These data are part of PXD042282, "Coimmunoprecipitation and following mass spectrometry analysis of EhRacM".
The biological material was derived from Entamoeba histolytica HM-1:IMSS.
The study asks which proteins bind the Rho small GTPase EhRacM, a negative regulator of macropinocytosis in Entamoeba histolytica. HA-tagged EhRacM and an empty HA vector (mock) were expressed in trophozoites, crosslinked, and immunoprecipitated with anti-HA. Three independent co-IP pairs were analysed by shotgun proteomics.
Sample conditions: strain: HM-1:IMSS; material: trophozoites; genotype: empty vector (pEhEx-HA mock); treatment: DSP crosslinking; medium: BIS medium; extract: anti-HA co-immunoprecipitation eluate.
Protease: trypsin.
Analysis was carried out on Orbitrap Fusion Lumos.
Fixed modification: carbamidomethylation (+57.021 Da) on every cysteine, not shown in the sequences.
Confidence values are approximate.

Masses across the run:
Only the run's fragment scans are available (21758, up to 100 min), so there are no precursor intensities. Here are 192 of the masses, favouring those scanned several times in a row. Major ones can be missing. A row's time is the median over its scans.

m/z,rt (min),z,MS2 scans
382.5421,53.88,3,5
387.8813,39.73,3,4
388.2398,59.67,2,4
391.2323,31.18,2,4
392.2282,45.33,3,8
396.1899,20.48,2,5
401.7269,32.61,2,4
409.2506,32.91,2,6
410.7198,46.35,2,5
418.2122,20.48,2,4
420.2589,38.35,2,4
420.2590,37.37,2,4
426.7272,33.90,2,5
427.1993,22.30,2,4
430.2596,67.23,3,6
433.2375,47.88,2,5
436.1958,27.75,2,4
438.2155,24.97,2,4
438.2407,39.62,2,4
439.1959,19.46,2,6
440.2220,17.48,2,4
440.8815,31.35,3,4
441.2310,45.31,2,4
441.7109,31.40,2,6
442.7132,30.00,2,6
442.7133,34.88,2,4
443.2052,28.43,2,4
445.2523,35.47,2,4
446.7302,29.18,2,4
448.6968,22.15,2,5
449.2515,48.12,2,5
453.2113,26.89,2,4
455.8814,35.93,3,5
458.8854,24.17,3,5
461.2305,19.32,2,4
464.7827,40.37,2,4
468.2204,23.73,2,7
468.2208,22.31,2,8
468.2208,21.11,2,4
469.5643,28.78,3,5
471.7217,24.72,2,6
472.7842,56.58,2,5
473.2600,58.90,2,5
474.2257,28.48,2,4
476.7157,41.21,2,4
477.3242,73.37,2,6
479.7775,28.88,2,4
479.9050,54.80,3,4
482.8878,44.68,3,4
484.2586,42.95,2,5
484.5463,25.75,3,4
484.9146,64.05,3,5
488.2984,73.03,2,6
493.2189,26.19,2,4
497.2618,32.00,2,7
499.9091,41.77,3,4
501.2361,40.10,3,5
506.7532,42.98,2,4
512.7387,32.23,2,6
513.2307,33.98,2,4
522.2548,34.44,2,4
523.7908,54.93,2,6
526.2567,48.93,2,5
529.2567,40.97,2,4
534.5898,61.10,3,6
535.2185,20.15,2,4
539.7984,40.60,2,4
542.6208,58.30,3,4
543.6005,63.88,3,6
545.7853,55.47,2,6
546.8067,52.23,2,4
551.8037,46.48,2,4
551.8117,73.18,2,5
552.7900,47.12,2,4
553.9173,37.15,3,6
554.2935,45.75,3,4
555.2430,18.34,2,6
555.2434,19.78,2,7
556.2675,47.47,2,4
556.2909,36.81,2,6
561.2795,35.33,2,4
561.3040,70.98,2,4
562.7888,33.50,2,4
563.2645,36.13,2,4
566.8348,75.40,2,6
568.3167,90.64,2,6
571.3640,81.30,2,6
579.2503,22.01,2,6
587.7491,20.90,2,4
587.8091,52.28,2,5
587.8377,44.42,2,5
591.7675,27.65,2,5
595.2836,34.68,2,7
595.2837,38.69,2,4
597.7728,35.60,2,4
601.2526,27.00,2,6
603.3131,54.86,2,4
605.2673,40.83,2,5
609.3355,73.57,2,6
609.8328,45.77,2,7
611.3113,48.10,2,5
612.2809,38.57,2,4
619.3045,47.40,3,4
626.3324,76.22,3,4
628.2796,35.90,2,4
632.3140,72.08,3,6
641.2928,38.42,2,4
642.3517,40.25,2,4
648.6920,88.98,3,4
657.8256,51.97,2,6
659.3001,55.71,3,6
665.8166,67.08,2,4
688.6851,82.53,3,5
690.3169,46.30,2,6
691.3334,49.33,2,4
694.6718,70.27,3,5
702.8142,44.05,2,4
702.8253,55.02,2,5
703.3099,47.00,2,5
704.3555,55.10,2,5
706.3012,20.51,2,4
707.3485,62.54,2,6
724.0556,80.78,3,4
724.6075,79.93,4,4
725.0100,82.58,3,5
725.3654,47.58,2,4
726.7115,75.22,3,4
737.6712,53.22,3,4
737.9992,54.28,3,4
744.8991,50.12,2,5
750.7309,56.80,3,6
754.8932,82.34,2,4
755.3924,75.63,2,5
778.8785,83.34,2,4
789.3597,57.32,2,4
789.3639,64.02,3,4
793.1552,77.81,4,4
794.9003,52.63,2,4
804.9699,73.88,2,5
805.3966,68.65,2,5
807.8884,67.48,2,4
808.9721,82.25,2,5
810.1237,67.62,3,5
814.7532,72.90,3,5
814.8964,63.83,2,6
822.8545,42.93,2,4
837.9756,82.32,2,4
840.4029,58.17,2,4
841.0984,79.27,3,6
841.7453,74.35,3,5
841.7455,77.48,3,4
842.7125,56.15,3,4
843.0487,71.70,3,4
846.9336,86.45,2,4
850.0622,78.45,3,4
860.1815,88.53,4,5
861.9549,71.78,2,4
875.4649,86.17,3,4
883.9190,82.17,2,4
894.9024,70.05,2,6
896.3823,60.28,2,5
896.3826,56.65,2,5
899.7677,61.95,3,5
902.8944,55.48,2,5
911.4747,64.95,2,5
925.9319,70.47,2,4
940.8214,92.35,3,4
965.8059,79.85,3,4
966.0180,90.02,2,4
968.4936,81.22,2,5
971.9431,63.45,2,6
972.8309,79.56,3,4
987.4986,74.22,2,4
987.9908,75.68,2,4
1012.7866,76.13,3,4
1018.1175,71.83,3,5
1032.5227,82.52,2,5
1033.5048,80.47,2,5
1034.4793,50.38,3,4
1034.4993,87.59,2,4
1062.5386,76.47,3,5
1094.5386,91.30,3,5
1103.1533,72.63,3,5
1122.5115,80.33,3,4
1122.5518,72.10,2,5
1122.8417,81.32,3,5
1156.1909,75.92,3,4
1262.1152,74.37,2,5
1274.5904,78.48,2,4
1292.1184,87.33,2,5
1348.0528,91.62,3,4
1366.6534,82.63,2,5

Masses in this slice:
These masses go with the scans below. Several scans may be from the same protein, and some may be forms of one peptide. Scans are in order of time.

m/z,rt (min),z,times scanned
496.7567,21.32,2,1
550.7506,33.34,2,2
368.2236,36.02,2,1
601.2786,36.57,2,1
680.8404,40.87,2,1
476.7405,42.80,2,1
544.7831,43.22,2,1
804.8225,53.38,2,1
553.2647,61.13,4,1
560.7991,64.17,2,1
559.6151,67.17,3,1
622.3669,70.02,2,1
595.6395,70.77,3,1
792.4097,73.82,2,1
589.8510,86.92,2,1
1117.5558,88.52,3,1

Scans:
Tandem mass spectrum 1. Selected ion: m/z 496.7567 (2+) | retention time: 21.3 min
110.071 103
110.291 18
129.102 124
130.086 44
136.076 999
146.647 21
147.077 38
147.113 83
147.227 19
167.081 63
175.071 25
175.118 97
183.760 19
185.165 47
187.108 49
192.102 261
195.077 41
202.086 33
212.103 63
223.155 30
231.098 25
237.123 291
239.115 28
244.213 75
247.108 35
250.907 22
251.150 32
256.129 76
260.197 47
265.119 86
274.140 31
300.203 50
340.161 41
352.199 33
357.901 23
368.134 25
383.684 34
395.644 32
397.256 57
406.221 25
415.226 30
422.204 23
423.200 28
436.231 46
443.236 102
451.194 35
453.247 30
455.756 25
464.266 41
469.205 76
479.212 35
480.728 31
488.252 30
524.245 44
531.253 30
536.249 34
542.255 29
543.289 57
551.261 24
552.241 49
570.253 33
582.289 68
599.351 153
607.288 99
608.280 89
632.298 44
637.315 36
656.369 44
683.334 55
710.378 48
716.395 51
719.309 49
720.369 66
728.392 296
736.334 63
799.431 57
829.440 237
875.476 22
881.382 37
Rank 1: YTETTHIK (confidence 0.99)
Source protein: Beta'-coat protein (EHI_118050, C4LYY9)
Labelled peaks: 147.113 y1 +K, 260.197 y2 +I, 397.256 y3 +H, 599.351 y5 +TT, 728.392 y6 +E, 829.440 y7 +T, 415.226 y7²⁺, 265.119 b2 +YT, 129.102 y1-H2O, 130.086 y1-NH3, 710.378 y6-H2O, 406.221 y7-H2O²⁺, 247.108 b2-H2O, 237.123 a2, 223.155 internal HI-CO, 231.098 internal TE, 239.115 internal TH, 251.150 internal HI, 340.161 internal TTH, 352.199 internal THI, 453.247 internal TTHI, 469.205 internal ETTH, 110.071 Imm-H, 136.076 Imm-Y

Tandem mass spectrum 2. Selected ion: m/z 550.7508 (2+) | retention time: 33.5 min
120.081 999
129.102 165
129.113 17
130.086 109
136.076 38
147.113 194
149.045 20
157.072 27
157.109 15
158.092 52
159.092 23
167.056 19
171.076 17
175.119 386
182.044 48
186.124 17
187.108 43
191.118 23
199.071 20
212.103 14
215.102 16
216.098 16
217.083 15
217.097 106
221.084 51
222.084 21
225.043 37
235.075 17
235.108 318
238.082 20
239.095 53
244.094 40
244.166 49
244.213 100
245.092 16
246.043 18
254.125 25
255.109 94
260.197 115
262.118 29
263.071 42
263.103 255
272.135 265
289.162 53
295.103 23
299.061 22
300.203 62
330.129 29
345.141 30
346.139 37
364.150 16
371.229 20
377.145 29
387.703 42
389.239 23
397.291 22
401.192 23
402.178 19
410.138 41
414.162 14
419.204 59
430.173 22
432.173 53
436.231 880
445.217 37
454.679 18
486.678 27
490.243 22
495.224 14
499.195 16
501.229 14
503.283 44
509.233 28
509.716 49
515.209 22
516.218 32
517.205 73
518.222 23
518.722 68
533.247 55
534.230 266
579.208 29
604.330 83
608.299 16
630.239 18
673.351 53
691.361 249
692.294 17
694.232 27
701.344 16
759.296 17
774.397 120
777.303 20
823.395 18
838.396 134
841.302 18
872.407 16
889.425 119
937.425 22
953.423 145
Rank 1: FDM(+15.99)STNEIK (confidence 0.99)
Source protein: Beta'-coat protein (EHI_118050, C4LYY9)
Labelled peaks: 147.113 y1 +K, 260.197 y2 +I, 389.239 y3 +E, 503.283 y4 +N, 604.330 y5 +T, 691.361 y6 +S, 838.396 y7 +M(+15.99), 953.423 y8 +D, 263.103 b2 +FD, 410.138 b3 +M(+15.99), 841.302 b7, 129.102 y1-H2O, 130.086 y1-NH3, 371.229 y3-H2O, 673.351 y6-H2O, 774.397 y7-CH4SO, 889.425 y8-CH4SO, 245.092 b2-H2O, 346.139 b3-CH4SO, 777.303 b7-CH4SO, 235.108 a2, 345.141 internal TNE, 432.173 internal STNE, 120.081 Imm-F

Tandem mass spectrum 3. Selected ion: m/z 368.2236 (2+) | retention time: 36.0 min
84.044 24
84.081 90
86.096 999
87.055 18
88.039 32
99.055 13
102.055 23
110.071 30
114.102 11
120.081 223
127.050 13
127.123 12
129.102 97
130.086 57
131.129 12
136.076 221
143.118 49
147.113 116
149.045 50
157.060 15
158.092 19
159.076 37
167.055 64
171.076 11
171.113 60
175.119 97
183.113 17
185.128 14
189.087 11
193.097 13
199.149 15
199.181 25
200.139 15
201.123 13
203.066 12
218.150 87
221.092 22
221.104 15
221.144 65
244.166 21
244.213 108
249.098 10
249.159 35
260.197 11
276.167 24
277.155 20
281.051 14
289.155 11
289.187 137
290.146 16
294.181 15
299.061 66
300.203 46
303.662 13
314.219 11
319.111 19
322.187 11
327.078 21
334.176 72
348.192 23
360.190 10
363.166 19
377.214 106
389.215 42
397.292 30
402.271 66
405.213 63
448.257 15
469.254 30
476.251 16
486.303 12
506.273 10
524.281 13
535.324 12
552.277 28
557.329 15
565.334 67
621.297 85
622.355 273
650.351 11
Rank 1: LGYIAAK (confidence 0.99)
Source protein: Beta'-coat protein (EHI_118050, C4LYY9)
Labelled peaks: 147.113 y1 +K, 218.150 y2 +A, 289.187 y3 +A, 402.271 y4 +I, 565.334 y5 +Y, 622.355 y6 +G, 171.113 b2 +LG, 334.176 b3 +Y, 129.102 y1-H2O, 130.086 y1-NH3, 200.139 y2-H2O, 201.123 y2-NH3, 143.118 a2, 185.128 internal IA, 193.097 internal GY-CO, 221.092 internal GY, 249.159 internal YI-CO, 277.155 internal YI, 348.192 internal YIA, 405.213 internal GYIA, 84.081 Imm-K-NH3, 86.096 Imm-L/I, 136.076 Imm-Y

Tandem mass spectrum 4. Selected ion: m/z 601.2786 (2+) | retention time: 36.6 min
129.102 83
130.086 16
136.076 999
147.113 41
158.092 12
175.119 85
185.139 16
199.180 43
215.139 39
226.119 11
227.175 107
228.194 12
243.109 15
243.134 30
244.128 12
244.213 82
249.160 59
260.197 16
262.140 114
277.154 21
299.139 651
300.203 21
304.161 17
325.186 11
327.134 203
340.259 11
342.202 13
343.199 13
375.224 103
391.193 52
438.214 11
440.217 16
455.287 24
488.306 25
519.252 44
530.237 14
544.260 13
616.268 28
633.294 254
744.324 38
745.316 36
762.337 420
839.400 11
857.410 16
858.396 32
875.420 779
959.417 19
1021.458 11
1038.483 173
Rank 1: YYLENQSER (confidence 0.99)
Source protein: Beta'-coat protein (EHI_118050, C4LYY9)
Labelled peaks: 175.119 y1 +R, 304.161 y2 +E, 391.193 y3 +S, 519.252 y4 +Q, 633.294 y5 +N, 762.337 y6 +E, 875.420 y7 +L, 438.214 y7²⁺, 1038.483 y8 +Y, 327.134 b2 +YY, 440.217 b3 +L, 158.092 y1-NH3, 616.268 y5-NH3, 744.324 y6-H2O, 745.316 y6-NH3, 857.410 y7-H2O, 858.396 y7-NH3, 1021.458 y8-NH3, 299.139 a2, 215.139 internal LE-CO, 243.109 internal NQ, 243.134 internal LE, 249.160 internal YL-CO, 277.154 internal YL, 136.076 Imm-Y

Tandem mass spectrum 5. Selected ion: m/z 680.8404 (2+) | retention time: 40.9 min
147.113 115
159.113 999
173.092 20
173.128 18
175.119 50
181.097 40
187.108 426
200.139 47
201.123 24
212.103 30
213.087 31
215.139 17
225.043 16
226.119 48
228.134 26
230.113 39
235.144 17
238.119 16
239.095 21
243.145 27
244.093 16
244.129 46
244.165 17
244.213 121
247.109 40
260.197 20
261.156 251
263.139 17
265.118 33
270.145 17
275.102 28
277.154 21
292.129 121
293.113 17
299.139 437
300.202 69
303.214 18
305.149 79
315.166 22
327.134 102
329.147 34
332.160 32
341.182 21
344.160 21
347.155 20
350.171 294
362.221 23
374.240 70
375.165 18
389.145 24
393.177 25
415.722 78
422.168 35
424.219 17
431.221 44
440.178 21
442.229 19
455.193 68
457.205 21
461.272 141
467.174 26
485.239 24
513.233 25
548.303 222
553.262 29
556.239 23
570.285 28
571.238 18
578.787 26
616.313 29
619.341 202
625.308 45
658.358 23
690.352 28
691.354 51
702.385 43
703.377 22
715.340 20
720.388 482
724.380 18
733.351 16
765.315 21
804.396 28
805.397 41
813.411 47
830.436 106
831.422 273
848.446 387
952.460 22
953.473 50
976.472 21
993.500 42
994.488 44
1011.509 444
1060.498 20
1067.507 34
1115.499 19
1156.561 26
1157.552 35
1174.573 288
Rank 1: SVYYQTASSINK (confidence 0.99)
Source protein: Beta'-coat protein (EHI_118050, C4LYY9)
Labelled peaks: 147.113 y1 +K, 261.156 y2 +N, 374.240 y3 +I, 461.272 y4 +S, 548.303 y5 +S, 619.341 y6 +A, 720.388 y7 +T, 848.446 y8 +Q, 1011.509 y9 +Y, 1174.573 y10 +Y, 187.108 b2 +SV, 350.171 b3 +Y, 513.233 b4 +Y, 243.145 y2-H2O, 244.129 y2-NH3, 702.385 y7-H2O, 830.436 y8-H2O, 831.422 y8-NH3, 415.722 y8-H2O²⁺, 993.500 y9-H2O, 994.488 y9-NH3, 1156.561 y10-H2O, 1157.552 y10-NH3, 578.787 y10-H2O²⁺, 332.160 b3-H2O, 159.113 a2, 485.239 a4, 173.092 internal TA, 173.128 internal SI-CO, 200.139 internal IN-CO, 201.123 internal SI, 212.103 internal QT-H2O, 228.134 internal IN, 230.113 internal QT, 235.144 internal VY-CO, 263.139 internal VY, 292.129 internal YQ, 299.139 internal YY-CO, 315.166 internal SIN, 327.134 internal YY, 347.155 internal TASS, 375.165 internal YQT-H2O, 393.177 internal YQT, 455.193 internal YYQ, 556.239 internal YYQT

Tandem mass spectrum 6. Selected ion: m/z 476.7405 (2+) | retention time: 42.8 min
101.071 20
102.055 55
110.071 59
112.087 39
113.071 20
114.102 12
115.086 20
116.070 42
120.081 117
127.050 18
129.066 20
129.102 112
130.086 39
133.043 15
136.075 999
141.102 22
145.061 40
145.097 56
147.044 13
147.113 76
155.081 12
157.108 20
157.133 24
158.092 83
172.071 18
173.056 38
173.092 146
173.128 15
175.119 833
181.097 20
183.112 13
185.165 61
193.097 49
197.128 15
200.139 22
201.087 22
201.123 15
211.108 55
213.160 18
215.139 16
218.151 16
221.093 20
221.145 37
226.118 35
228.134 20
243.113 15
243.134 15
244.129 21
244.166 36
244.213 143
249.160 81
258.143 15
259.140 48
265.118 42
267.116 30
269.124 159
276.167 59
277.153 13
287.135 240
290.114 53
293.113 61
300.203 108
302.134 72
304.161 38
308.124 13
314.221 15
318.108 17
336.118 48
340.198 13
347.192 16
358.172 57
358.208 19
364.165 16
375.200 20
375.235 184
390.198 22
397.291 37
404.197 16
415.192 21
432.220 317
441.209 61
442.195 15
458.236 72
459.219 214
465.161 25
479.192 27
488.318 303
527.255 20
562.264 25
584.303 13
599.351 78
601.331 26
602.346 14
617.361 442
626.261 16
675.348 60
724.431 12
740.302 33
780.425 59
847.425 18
Rank 1: DGYEIVTR (confidence 0.99)
Source protein: Beta'-coat protein (EHI_118050, C4LYY9)
Labelled peaks: 175.119 y1 +R, 276.167 y2 +T, 375.235 y3 +V, 488.318 y4 +I, 617.361 y5 +E, 780.425 y6 +Y, 173.056 b2 +DG, 336.118 b3 +Y, 465.161 b4 +E, 157.108 y1-H2O, 158.092 y1-NH3, 259.140 y2-NH3, 358.208 y3-NH3, 599.351 y5-H2O, 318.108 b3-H2O, 145.061 a2, 308.124 a3, 173.128 internal VT-CO, 183.112 internal VT-H2O, 185.165 internal IV-CO, 193.097 internal GY-CO, 201.123 internal VT, 213.160 internal IV, 215.139 internal EI-CO, 221.093 internal GY, 243.134 internal EI, 265.118 internal YE-CO, 293.113 internal YE, 102.055 Imm-E, 112.087 Imm-R-NH3, 136.075 Imm-Y

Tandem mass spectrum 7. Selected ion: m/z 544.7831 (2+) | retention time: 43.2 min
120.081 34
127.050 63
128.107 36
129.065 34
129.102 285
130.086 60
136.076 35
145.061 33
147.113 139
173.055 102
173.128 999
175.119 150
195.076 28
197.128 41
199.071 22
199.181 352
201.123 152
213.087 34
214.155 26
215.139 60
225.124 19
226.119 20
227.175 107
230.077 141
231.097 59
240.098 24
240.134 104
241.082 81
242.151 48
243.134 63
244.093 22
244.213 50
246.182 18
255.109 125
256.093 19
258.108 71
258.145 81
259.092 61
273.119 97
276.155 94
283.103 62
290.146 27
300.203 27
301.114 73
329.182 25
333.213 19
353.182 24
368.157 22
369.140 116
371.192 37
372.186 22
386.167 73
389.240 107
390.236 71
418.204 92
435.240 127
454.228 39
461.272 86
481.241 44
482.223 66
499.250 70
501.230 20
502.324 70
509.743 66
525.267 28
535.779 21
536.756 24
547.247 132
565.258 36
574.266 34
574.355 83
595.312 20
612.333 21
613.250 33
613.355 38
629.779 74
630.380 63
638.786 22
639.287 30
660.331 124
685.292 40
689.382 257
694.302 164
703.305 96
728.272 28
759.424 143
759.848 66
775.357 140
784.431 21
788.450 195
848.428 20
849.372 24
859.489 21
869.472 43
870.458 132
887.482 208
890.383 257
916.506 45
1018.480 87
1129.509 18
Rank 1: GDGAVDLAGSVK (confidence 0.99)
Source protein: Beta'-coat protein (EHI_118050, C4LYY9)
Labelled peaks: 147.113 y1 +K, 246.182 y2 +V, 333.213 y3 +S, 390.236 y4 +G, 461.272 y5 +A, 574.355 y6 +L, 689.382 y7 +D, 788.450 y8 +V, 859.489 y9 +A, 916.506 y10 +G, 173.055 b2 +GD, 230.077 b3 +G, 301.114 b4 +A, 129.102 y1-H2O, 130.086 y1-NH3, 283.103 b4-H2O, 145.061 a2, 273.119 a4, 535.779 p-H2O²⁺
Probably mixed in: LLEEEKDDLEQDR, charge 3, m/z 544.60; its peaks: 175.119 y1, 227.175 b2, 290.146 y2, 418.204 y3, 547.247 y4, 660.331 y5, 775.357 y6, 890.383 y7, 1018.480 y8

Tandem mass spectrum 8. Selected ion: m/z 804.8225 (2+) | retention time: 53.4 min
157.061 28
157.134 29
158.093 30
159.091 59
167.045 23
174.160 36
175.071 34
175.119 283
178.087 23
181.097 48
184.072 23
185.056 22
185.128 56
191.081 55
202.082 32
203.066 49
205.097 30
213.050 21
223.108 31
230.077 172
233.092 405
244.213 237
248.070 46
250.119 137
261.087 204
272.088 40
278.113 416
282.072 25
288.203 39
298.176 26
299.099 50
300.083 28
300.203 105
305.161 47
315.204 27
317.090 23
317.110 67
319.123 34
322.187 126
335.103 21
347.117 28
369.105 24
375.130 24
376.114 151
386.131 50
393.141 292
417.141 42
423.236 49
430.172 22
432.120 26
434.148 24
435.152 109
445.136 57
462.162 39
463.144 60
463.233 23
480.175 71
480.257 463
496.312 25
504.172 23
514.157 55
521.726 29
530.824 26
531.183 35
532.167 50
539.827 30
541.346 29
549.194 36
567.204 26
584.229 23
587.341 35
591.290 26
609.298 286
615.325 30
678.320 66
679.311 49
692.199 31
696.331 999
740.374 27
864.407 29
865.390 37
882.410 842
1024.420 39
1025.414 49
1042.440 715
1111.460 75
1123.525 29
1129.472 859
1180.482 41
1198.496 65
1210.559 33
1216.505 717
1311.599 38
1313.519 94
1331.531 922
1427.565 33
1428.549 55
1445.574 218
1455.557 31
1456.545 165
Rank 1: YNDSSCWSEGTFR (confidence 0.99)
Source protein: Beta'-coat protein (EHI_118050, C4LYY9)
Labelled peaks: 175.119 y1 +R, 322.187 y2 +F, 423.236 y3 +T, 480.257 y4 +G, 609.298 y5 +E, 696.331 y6 +S, 882.410 y7 +W, 1042.440 y8 +C, 521.726 y8²⁺, 1129.472 y9 +S, 1216.505 y10 +S, 1331.531 y11 +D, 1445.574 y12 +N, 278.113 b2 +YN, 393.141 b3 +D, 480.175 b4 +S, 567.204 b5 +S, 158.093 y1-NH3, 305.161 y2-NH3, 463.233 y4-NH3, 591.290 y5-H2O, 678.320 y6-H2O, 864.407 y7-H2O, 865.390 y7-NH3, 1025.414 y8-NH3, 1111.460 y9-H2O, 1198.496 y10-H2O, 1313.519 y11-H2O, 1427.565 y12-H2O, 1428.549 y12-NH3, 261.087 b2-NH3, 375.130 b3-H2O, 376.114 b3-NH3, 462.162 b4-H2O, 463.144 b4-NH3, 549.194 b5-H2O, 250.119 a2, 157.061 internal SS-H2O, 175.071 internal SS, 185.056 internal DS-H2O, 202.082 internal ND-CO, 203.066 internal DS, 230.077 internal ND, 248.070 internal SC, 299.099 internal NDS-H2O, 317.090 internal SSC-H2O, 317.110 internal NDS, 319.123 internal CW-CO, 335.103 internal SSC, 347.117 internal CW, 434.148 internal SCW, 159.091 Imm-W

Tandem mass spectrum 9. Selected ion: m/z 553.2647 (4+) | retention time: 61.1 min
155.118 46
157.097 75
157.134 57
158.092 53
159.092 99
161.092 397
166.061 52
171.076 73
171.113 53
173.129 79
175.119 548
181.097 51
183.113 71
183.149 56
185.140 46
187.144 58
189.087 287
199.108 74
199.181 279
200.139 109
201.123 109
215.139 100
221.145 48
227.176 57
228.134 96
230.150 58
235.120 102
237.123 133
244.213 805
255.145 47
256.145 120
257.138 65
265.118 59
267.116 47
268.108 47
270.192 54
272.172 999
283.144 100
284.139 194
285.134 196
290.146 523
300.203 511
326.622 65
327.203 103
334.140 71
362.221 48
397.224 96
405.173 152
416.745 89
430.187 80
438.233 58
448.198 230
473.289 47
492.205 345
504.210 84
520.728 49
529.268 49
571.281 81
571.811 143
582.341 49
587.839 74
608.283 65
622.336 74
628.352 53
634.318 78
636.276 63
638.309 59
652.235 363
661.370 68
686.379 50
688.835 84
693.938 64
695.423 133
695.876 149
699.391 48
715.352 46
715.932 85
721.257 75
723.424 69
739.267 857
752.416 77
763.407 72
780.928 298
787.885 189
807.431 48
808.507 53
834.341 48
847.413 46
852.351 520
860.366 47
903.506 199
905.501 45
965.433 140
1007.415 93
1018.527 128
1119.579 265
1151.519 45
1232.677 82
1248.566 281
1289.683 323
Rank 1: STYFHPTKPWILSCSDDR (confidence 0.99)
Source protein: Beta'-coat protein (EHI_118050, C4LYY9)
Labelled peaks: 175.119 y1 +R, 290.146 y2 +D, 405.173 y3 +D, 492.205 y4 +S, 652.235 y5 +C, 326.622 y5²⁺, 739.267 y6 +S, 852.351 y7 +L, 965.433 y8 +I, 1151.519 y9 +W, 1248.566 y10 +P, 688.835 y11²⁺ +K, 787.885 y13²⁺ +PT, 571.281 y14³⁺ +H, 189.087 b2 +ST, 636.276 b5 +YFH, 158.092 y1-NH3, 721.257 y6-H2O, 834.341 y7-H2O, 847.413 y14-H2O²⁺, 171.076 b2-H2O, 334.140 b3-H2O, 161.092 a2, 608.283 a5, 327.203 internal PTK, 397.224 internal PWI, 448.198 internal YFH, 723.424 internal PTKPWI, 159.092 Imm-W

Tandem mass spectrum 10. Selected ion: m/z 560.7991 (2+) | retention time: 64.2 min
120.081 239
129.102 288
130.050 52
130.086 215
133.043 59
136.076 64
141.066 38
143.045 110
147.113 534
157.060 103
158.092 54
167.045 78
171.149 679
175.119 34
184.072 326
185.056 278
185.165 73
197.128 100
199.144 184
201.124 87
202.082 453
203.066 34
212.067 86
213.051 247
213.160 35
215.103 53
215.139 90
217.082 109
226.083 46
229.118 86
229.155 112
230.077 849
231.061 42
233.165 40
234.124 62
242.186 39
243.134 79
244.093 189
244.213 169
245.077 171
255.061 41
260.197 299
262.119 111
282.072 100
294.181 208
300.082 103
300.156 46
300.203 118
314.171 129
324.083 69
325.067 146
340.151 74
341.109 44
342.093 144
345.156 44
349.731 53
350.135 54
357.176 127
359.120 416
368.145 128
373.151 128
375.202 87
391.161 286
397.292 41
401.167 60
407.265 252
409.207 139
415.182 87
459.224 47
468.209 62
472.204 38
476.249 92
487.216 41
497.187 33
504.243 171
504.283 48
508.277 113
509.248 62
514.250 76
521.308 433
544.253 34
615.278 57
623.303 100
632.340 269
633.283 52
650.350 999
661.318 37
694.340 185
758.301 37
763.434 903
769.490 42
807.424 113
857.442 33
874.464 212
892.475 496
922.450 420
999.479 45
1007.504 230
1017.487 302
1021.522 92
Rank 1: VVDLADVDFK (confidence 0.99)
Source protein: Beta'-coat protein (EHI_118050, C4LYY9)
Labelled peaks: 147.113 y1 +K, 294.181 y2 +F, 409.207 y3 +D, 508.277 y4 +V, 623.303 y5 +D, 694.340 y6 +A, 807.424 y7 +L, 922.450 y8 +D, 1021.522 y9 +V, 199.144 b2 +VV, 314.171 b3 +D, 129.102 y1-H2O, 130.086 y1-NH3, 171.149 a2, 300.156 internal DLA, 401.167 internal ADVD, 415.182 internal DLAD, 120.081 Imm-F

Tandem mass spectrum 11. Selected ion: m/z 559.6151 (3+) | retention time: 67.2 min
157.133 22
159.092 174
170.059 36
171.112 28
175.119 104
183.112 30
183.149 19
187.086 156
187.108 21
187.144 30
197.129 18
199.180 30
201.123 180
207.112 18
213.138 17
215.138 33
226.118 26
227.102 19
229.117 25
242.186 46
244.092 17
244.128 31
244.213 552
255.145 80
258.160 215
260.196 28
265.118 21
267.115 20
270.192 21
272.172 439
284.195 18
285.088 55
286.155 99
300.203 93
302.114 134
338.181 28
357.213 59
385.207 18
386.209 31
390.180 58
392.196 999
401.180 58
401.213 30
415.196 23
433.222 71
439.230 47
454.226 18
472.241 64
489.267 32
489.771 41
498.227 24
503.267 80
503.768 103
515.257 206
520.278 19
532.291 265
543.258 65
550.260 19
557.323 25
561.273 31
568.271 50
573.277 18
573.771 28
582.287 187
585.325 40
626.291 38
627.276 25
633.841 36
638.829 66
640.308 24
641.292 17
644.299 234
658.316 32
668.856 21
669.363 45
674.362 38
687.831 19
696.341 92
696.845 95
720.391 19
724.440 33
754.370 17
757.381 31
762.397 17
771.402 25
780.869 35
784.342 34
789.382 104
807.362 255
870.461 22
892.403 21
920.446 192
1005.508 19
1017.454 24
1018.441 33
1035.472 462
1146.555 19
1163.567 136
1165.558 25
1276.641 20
Rank 1: VWDIKDLYENEPR (confidence 0.99)
Source protein: Beta'-coat protein (EHI_118050, C4LYY9)
Labelled peaks: 175.119 y1 +R, 272.172 y2 +P, 401.213 y3 +E, 515.257 y4 +N, 644.299 y5 +E, 807.362 y6 +Y, 920.446 y7 +L, 1035.472 y8 +D, 1163.567 y9 +K, 582.287 y9²⁺, 638.829 y10²⁺ +I, 696.341 y11²⁺ +D, 789.382 y12²⁺ +W, 286.155 b2 +VW, 401.180 b3 +D, 757.381 b6 +IKD, 255.145 y2-NH3, 498.227 y4-NH3, 626.291 y5-H2O, 627.276 y5-NH3, 1017.454 y8-H2O, 1018.441 y8-NH3, 573.771 y9-NH3²⁺, 687.831 y11-NH3²⁺, 780.869 y12-NH3²⁺, 573.277 b9-NH3²⁺, 258.160 a2, 201.123 internal DI-CO, 227.102 internal EP, 229.117 internal DI, 242.186 internal IK, 244.092 internal EN, 244.128 internal KD, 302.114 internal WD, 357.213 internal DIK, 415.196 internal WDI, 472.241 internal DIKD, 520.278 internal KDLY, 159.092 Imm-W, 696.845 y11²⁺+i

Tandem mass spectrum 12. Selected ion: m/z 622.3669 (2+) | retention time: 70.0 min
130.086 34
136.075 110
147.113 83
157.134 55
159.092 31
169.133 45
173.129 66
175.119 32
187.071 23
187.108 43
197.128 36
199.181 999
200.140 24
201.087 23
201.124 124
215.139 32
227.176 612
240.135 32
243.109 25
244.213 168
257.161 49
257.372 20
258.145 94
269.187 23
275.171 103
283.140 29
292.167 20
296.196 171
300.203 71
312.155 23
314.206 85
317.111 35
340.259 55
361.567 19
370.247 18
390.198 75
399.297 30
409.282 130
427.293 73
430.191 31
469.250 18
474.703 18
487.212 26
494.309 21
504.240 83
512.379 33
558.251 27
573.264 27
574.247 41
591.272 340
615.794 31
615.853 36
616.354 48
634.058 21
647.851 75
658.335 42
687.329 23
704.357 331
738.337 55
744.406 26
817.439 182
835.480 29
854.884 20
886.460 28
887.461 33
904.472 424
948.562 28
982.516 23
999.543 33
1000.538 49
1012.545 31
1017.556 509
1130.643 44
Rank 1: LILSLLSNDQK (confidence 0.99)
Source protein: Beta'-coat protein (EHI_118050, C4LYY9)
Labelled peaks: 147.113 y1 +K, 275.171 y2 +Q, 390.198 y3 +D, 504.240 y4 +N, 591.272 y5 +S, 704.357 y6 +L, 817.439 y7 +L, 904.472 y8 +S, 1017.556 y9 +L, 1130.643 y10 +I, 227.176 b2 +LI, 340.259 b3 +L, 427.293 b4 +S, 130.086 y1-NH3, 257.161 y2-H2O, 258.145 y2-NH3, 487.212 y4-NH3, 573.264 y5-H2O, 574.247 y5-NH3, 687.329 y6-NH3, 886.460 y8-H2O, 999.543 y9-H2O, 1000.538 y9-NH3, 409.282 b4-H2O, 199.181 a2, 399.297 a4, 173.129 internal LS-CO, 201.124 internal LS, 296.196 internal ILS-H2O, 314.206 internal ILS, 317.111 internal SND, 430.191 internal LSND

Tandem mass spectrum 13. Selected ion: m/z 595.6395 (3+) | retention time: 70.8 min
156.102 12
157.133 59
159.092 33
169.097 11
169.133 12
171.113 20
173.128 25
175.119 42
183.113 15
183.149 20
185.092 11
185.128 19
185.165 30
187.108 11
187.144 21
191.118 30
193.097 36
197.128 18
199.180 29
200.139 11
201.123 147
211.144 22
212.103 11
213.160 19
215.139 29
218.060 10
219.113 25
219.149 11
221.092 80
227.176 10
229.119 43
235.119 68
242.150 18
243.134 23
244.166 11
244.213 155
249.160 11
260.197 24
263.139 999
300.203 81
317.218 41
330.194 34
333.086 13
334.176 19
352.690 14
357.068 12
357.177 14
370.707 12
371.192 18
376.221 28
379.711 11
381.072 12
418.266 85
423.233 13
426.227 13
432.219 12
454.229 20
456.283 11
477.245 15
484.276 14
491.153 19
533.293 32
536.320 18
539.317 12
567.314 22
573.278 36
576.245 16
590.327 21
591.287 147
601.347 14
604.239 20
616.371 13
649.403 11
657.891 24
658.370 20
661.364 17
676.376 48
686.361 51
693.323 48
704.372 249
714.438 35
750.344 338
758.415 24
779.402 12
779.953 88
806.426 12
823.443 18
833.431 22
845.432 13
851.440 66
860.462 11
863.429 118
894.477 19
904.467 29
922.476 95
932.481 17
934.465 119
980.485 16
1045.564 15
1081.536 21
Rank 1: HPLENLFAIGCDTGLK (confidence 0.99)
Source protein: Beta'-coat protein (EHI_118050, C4LYY9)
Labelled peaks: 260.197 y2 +LK, 317.218 y3 +G, 418.266 y4 +T, 533.293 y5 +D, 693.323 y6 +C, 750.344 y7 +G, 863.429 y8 +I, 432.219 y8²⁺, 934.465 y9 +A, 1081.536 y10 +F, 235.119 b2 +HP, 477.245 b4 +LE, 591.287 b5 +N, 704.372 b6 +L, 352.690 b6²⁺, 851.440 b7 +F, 426.227 b7²⁺, 922.476 b8 +A, 201.123 y4-NH3²⁺, 330.194 b3-H2O, 573.278 b5-H2O, 686.361 b6-H2O, 833.431 b7-H2O, 904.467 b8-H2O, 676.376 a6, 823.443 a7, 894.477 a8, 242.150 internal AIG, 333.086 internal GCD, 357.177 internal LEN, 454.229 internal PLEN, 567.314 internal PLENL

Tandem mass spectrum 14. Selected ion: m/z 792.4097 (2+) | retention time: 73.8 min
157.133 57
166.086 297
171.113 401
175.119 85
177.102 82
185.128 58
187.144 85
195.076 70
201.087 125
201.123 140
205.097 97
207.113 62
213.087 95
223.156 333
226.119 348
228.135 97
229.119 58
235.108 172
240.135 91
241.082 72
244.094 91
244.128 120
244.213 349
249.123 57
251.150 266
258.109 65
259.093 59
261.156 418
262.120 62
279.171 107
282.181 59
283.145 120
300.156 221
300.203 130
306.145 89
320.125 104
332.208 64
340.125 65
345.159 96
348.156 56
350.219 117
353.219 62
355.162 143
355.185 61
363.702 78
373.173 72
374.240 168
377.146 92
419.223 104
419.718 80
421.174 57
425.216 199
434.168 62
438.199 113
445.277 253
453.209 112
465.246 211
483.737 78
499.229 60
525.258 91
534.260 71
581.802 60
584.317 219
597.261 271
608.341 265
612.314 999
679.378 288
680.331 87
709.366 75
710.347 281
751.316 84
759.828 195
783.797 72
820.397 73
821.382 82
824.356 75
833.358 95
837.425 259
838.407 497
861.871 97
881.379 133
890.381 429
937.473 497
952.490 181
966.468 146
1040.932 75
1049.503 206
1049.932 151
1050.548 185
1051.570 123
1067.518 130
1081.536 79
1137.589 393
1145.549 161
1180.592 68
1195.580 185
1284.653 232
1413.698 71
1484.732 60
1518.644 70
Rank 1: VAEFSLVQLGDYSR (confidence 0.99)
Source protein: Beta'-coat protein (EHI_118050, C4LYY9)
Labelled peaks: 175.119 y1 +R, 425.216 y3 +YS, 597.261 y5 +GD, 710.347 y6 +L, 838.407 y7 +Q, 937.473 y8 +V, 1050.548 y9 +L, 1137.589 y10 +S, 1284.653 y11 +F, 1413.698 y12 +E, 1484.732 y13 +A, 171.113 b2 +VA, 300.156 b3 +E, 534.260 b5 +FS, 820.397 y7-H2O, 821.382 y7-NH3, 348.156 internal AEF
Probably mixed in: HIVDFPQETLNECLAYAINK, charge 3, m/z 792.39; its peaks: 251.150 b2, 261.156 y2, 350.219 b3, 374.240 y3, 445.277 y4, 465.246 b4, 608.341 y5, 612.314 b5, 679.378 y6, 709.366 b6, 837.425 b7, 952.490 y8, 966.468 b8, 1067.518 b9, 1081.536 y9, 1180.592 b10, 1195.580 y10

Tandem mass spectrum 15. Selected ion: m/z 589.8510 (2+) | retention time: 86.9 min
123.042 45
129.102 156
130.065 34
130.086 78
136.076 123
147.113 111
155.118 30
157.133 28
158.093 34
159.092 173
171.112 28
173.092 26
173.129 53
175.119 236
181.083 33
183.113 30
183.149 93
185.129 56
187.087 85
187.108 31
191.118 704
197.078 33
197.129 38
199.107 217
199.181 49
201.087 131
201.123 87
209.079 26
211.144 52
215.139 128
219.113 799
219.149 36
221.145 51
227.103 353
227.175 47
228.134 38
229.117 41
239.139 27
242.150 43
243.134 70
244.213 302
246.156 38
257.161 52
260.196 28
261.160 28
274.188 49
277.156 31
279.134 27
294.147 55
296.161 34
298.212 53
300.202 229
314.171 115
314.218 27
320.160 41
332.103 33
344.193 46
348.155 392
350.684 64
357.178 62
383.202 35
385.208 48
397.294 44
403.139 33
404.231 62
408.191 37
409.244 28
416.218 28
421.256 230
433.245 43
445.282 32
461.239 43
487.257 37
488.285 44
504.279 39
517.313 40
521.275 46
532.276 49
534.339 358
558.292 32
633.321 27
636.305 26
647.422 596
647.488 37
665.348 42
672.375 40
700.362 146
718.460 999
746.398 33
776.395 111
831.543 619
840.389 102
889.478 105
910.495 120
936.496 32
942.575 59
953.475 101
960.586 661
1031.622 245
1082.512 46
Rank 1: FAELALLFVR (confidence 0.99)
Source protein: Beta'-coat protein (EHI_118050, C4LYY9)
Labelled peaks: 175.119 y1 +R, 274.188 y2 +V, 421.256 y3 +F, 534.339 y4 +L, 647.422 y5 +L, 718.460 y6 +A, 831.543 y7 +L, 960.586 y8 +E, 1031.622 y9 +A, 219.113 b2 +FA, 348.155 b3 +E, 461.239 b4 +L, 532.276 b5 +A, 158.093 y1-NH3, 257.161 y2-NH3, 404.231 y3-NH3, 517.313 y4-NH3, 942.575 y8-H2O, 191.118 a2, 320.160 a3, 433.245 a4, 504.279 a5, 157.133 internal LA-CO, 173.092 internal AE-CO, 185.129 internal LA, 199.181 internal LL-CO, 201.087 internal AE, 215.139 internal EL-CO, 227.175 internal LL, 243.134 internal EL, 261.160 internal LF, 296.161 internal AEL-H2O, 298.212 internal LAL, 314.171 internal AEL, 385.208 internal AELA, 445.282 internal ALLF

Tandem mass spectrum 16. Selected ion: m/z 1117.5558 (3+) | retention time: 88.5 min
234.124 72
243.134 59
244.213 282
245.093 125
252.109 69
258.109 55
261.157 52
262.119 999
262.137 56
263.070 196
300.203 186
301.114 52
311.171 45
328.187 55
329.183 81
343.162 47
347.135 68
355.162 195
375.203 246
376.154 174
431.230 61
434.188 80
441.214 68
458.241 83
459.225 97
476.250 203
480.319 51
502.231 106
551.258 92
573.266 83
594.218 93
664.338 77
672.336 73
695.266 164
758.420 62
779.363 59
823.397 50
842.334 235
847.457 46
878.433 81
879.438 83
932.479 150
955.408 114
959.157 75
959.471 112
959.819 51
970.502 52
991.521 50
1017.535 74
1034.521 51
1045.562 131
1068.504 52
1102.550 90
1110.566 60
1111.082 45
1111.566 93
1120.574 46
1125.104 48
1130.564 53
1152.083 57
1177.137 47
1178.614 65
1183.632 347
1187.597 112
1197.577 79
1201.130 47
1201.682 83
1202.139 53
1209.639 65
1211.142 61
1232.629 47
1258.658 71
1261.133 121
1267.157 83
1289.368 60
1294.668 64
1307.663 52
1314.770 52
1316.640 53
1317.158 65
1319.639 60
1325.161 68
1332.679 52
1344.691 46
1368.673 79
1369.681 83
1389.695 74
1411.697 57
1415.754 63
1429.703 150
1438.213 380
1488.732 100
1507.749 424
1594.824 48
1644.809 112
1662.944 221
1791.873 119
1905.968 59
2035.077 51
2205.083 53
Rank 1: FNITPEQFAVNNAIFHPTLQLIFTCGDDK (confidence 0.99)
Source protein: Beta'-coat protein (EHI_118050, C4LYY9)
Labelled peaks: 262.137 y2 +DK, 434.188 y4 +GD, 594.218 y5 +C, 695.266 y6 +T, 842.334 y7 +F, 1068.504 y9 +LI, 1507.749 y13, 1644.809 y14 +H, 1791.873 y15 +F, 1102.550 y19²⁺, 1152.083 y20²⁺ +V, 1187.597 y21²⁺ +A, 1261.133 y22²⁺ +F, 1325.161 y23²⁺ +Q, 1438.213 y25²⁺ +PE, 1488.732 y26²⁺ +T, 262.119 b2 +FN, 375.203 b3 +I, 476.250 b4 +T, 1316.640 y23-NH3²⁺, 245.093 b2-NH3, 458.241 b4-H2O, 459.225 b4-NH3, 959.471 b8-H2O, 234.124 a2, 258.109 internal EQ, 311.171 internal NIT-H2O, 329.183 internal NIT, 355.162 internal PEQ, 502.231 internal PEQF, 573.266 internal PEQFA, 672.336 internal PEQFAV

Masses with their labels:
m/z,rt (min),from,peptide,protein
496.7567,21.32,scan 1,YTETTHIK,Beta'-coat protein (C4LYY9)
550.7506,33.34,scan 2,FDM(+15.99)STNEIK,Beta'-coat protein (C4LYY9)
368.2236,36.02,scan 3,LGYIAAK,Beta'-coat protein (C4LYY9)
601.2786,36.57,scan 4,YYLENQSER,Beta'-coat protein (C4LYY9)
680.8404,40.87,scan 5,SVYYQTASSINK,Beta'-coat protein (C4LYY9)
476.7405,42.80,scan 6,DGYEIVTR,Beta'-coat protein (C4LYY9)
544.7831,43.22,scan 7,GDGAVDLAGSVK,Beta'-coat protein (C4LYY9)
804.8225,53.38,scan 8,YNDSSCWSEGTFR,Beta'-coat protein (C4LYY9)
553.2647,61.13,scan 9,STYFHPTKPWILSCSDDR,Beta'-coat protein (C4LYY9)
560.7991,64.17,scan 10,VVDLADVDFK,Beta'-coat protein (C4LYY9)
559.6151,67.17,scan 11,VWDIKDLYENEPR,Beta'-coat protein (C4LYY9)
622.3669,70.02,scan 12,LILSLLSNDQK,Beta'-coat protein (C4LYY9)
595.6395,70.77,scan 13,HPLENLFAIGCDTGLK,Beta'-coat protein (C4LYY9)
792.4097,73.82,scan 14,VAEFSLVQLGDYSR,Beta'-coat protein (C4LYY9)
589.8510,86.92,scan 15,FAELALLFVR,Beta'-coat protein (C4LYY9)
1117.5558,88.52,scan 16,FNITPEQFAVNNAIFHPTLQLIFTCGDDK,Beta'-coat protein (C4LYY9)

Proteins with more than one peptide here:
- Scans 1, 2, 3, 4, 5, 6, 7, 8, 9, 10, 11, 12, 13, 14, 15 and 16: 16 peptides of Beta'-coat protein (EHI_118050, C4LYY9). These scans cover residues 13-21, 113-130, 178-231, 238-250, 301-316, 333-353, 501-516, 579-588, 622-631, 677-690, 718-728 and 741-747 of its 866 residues.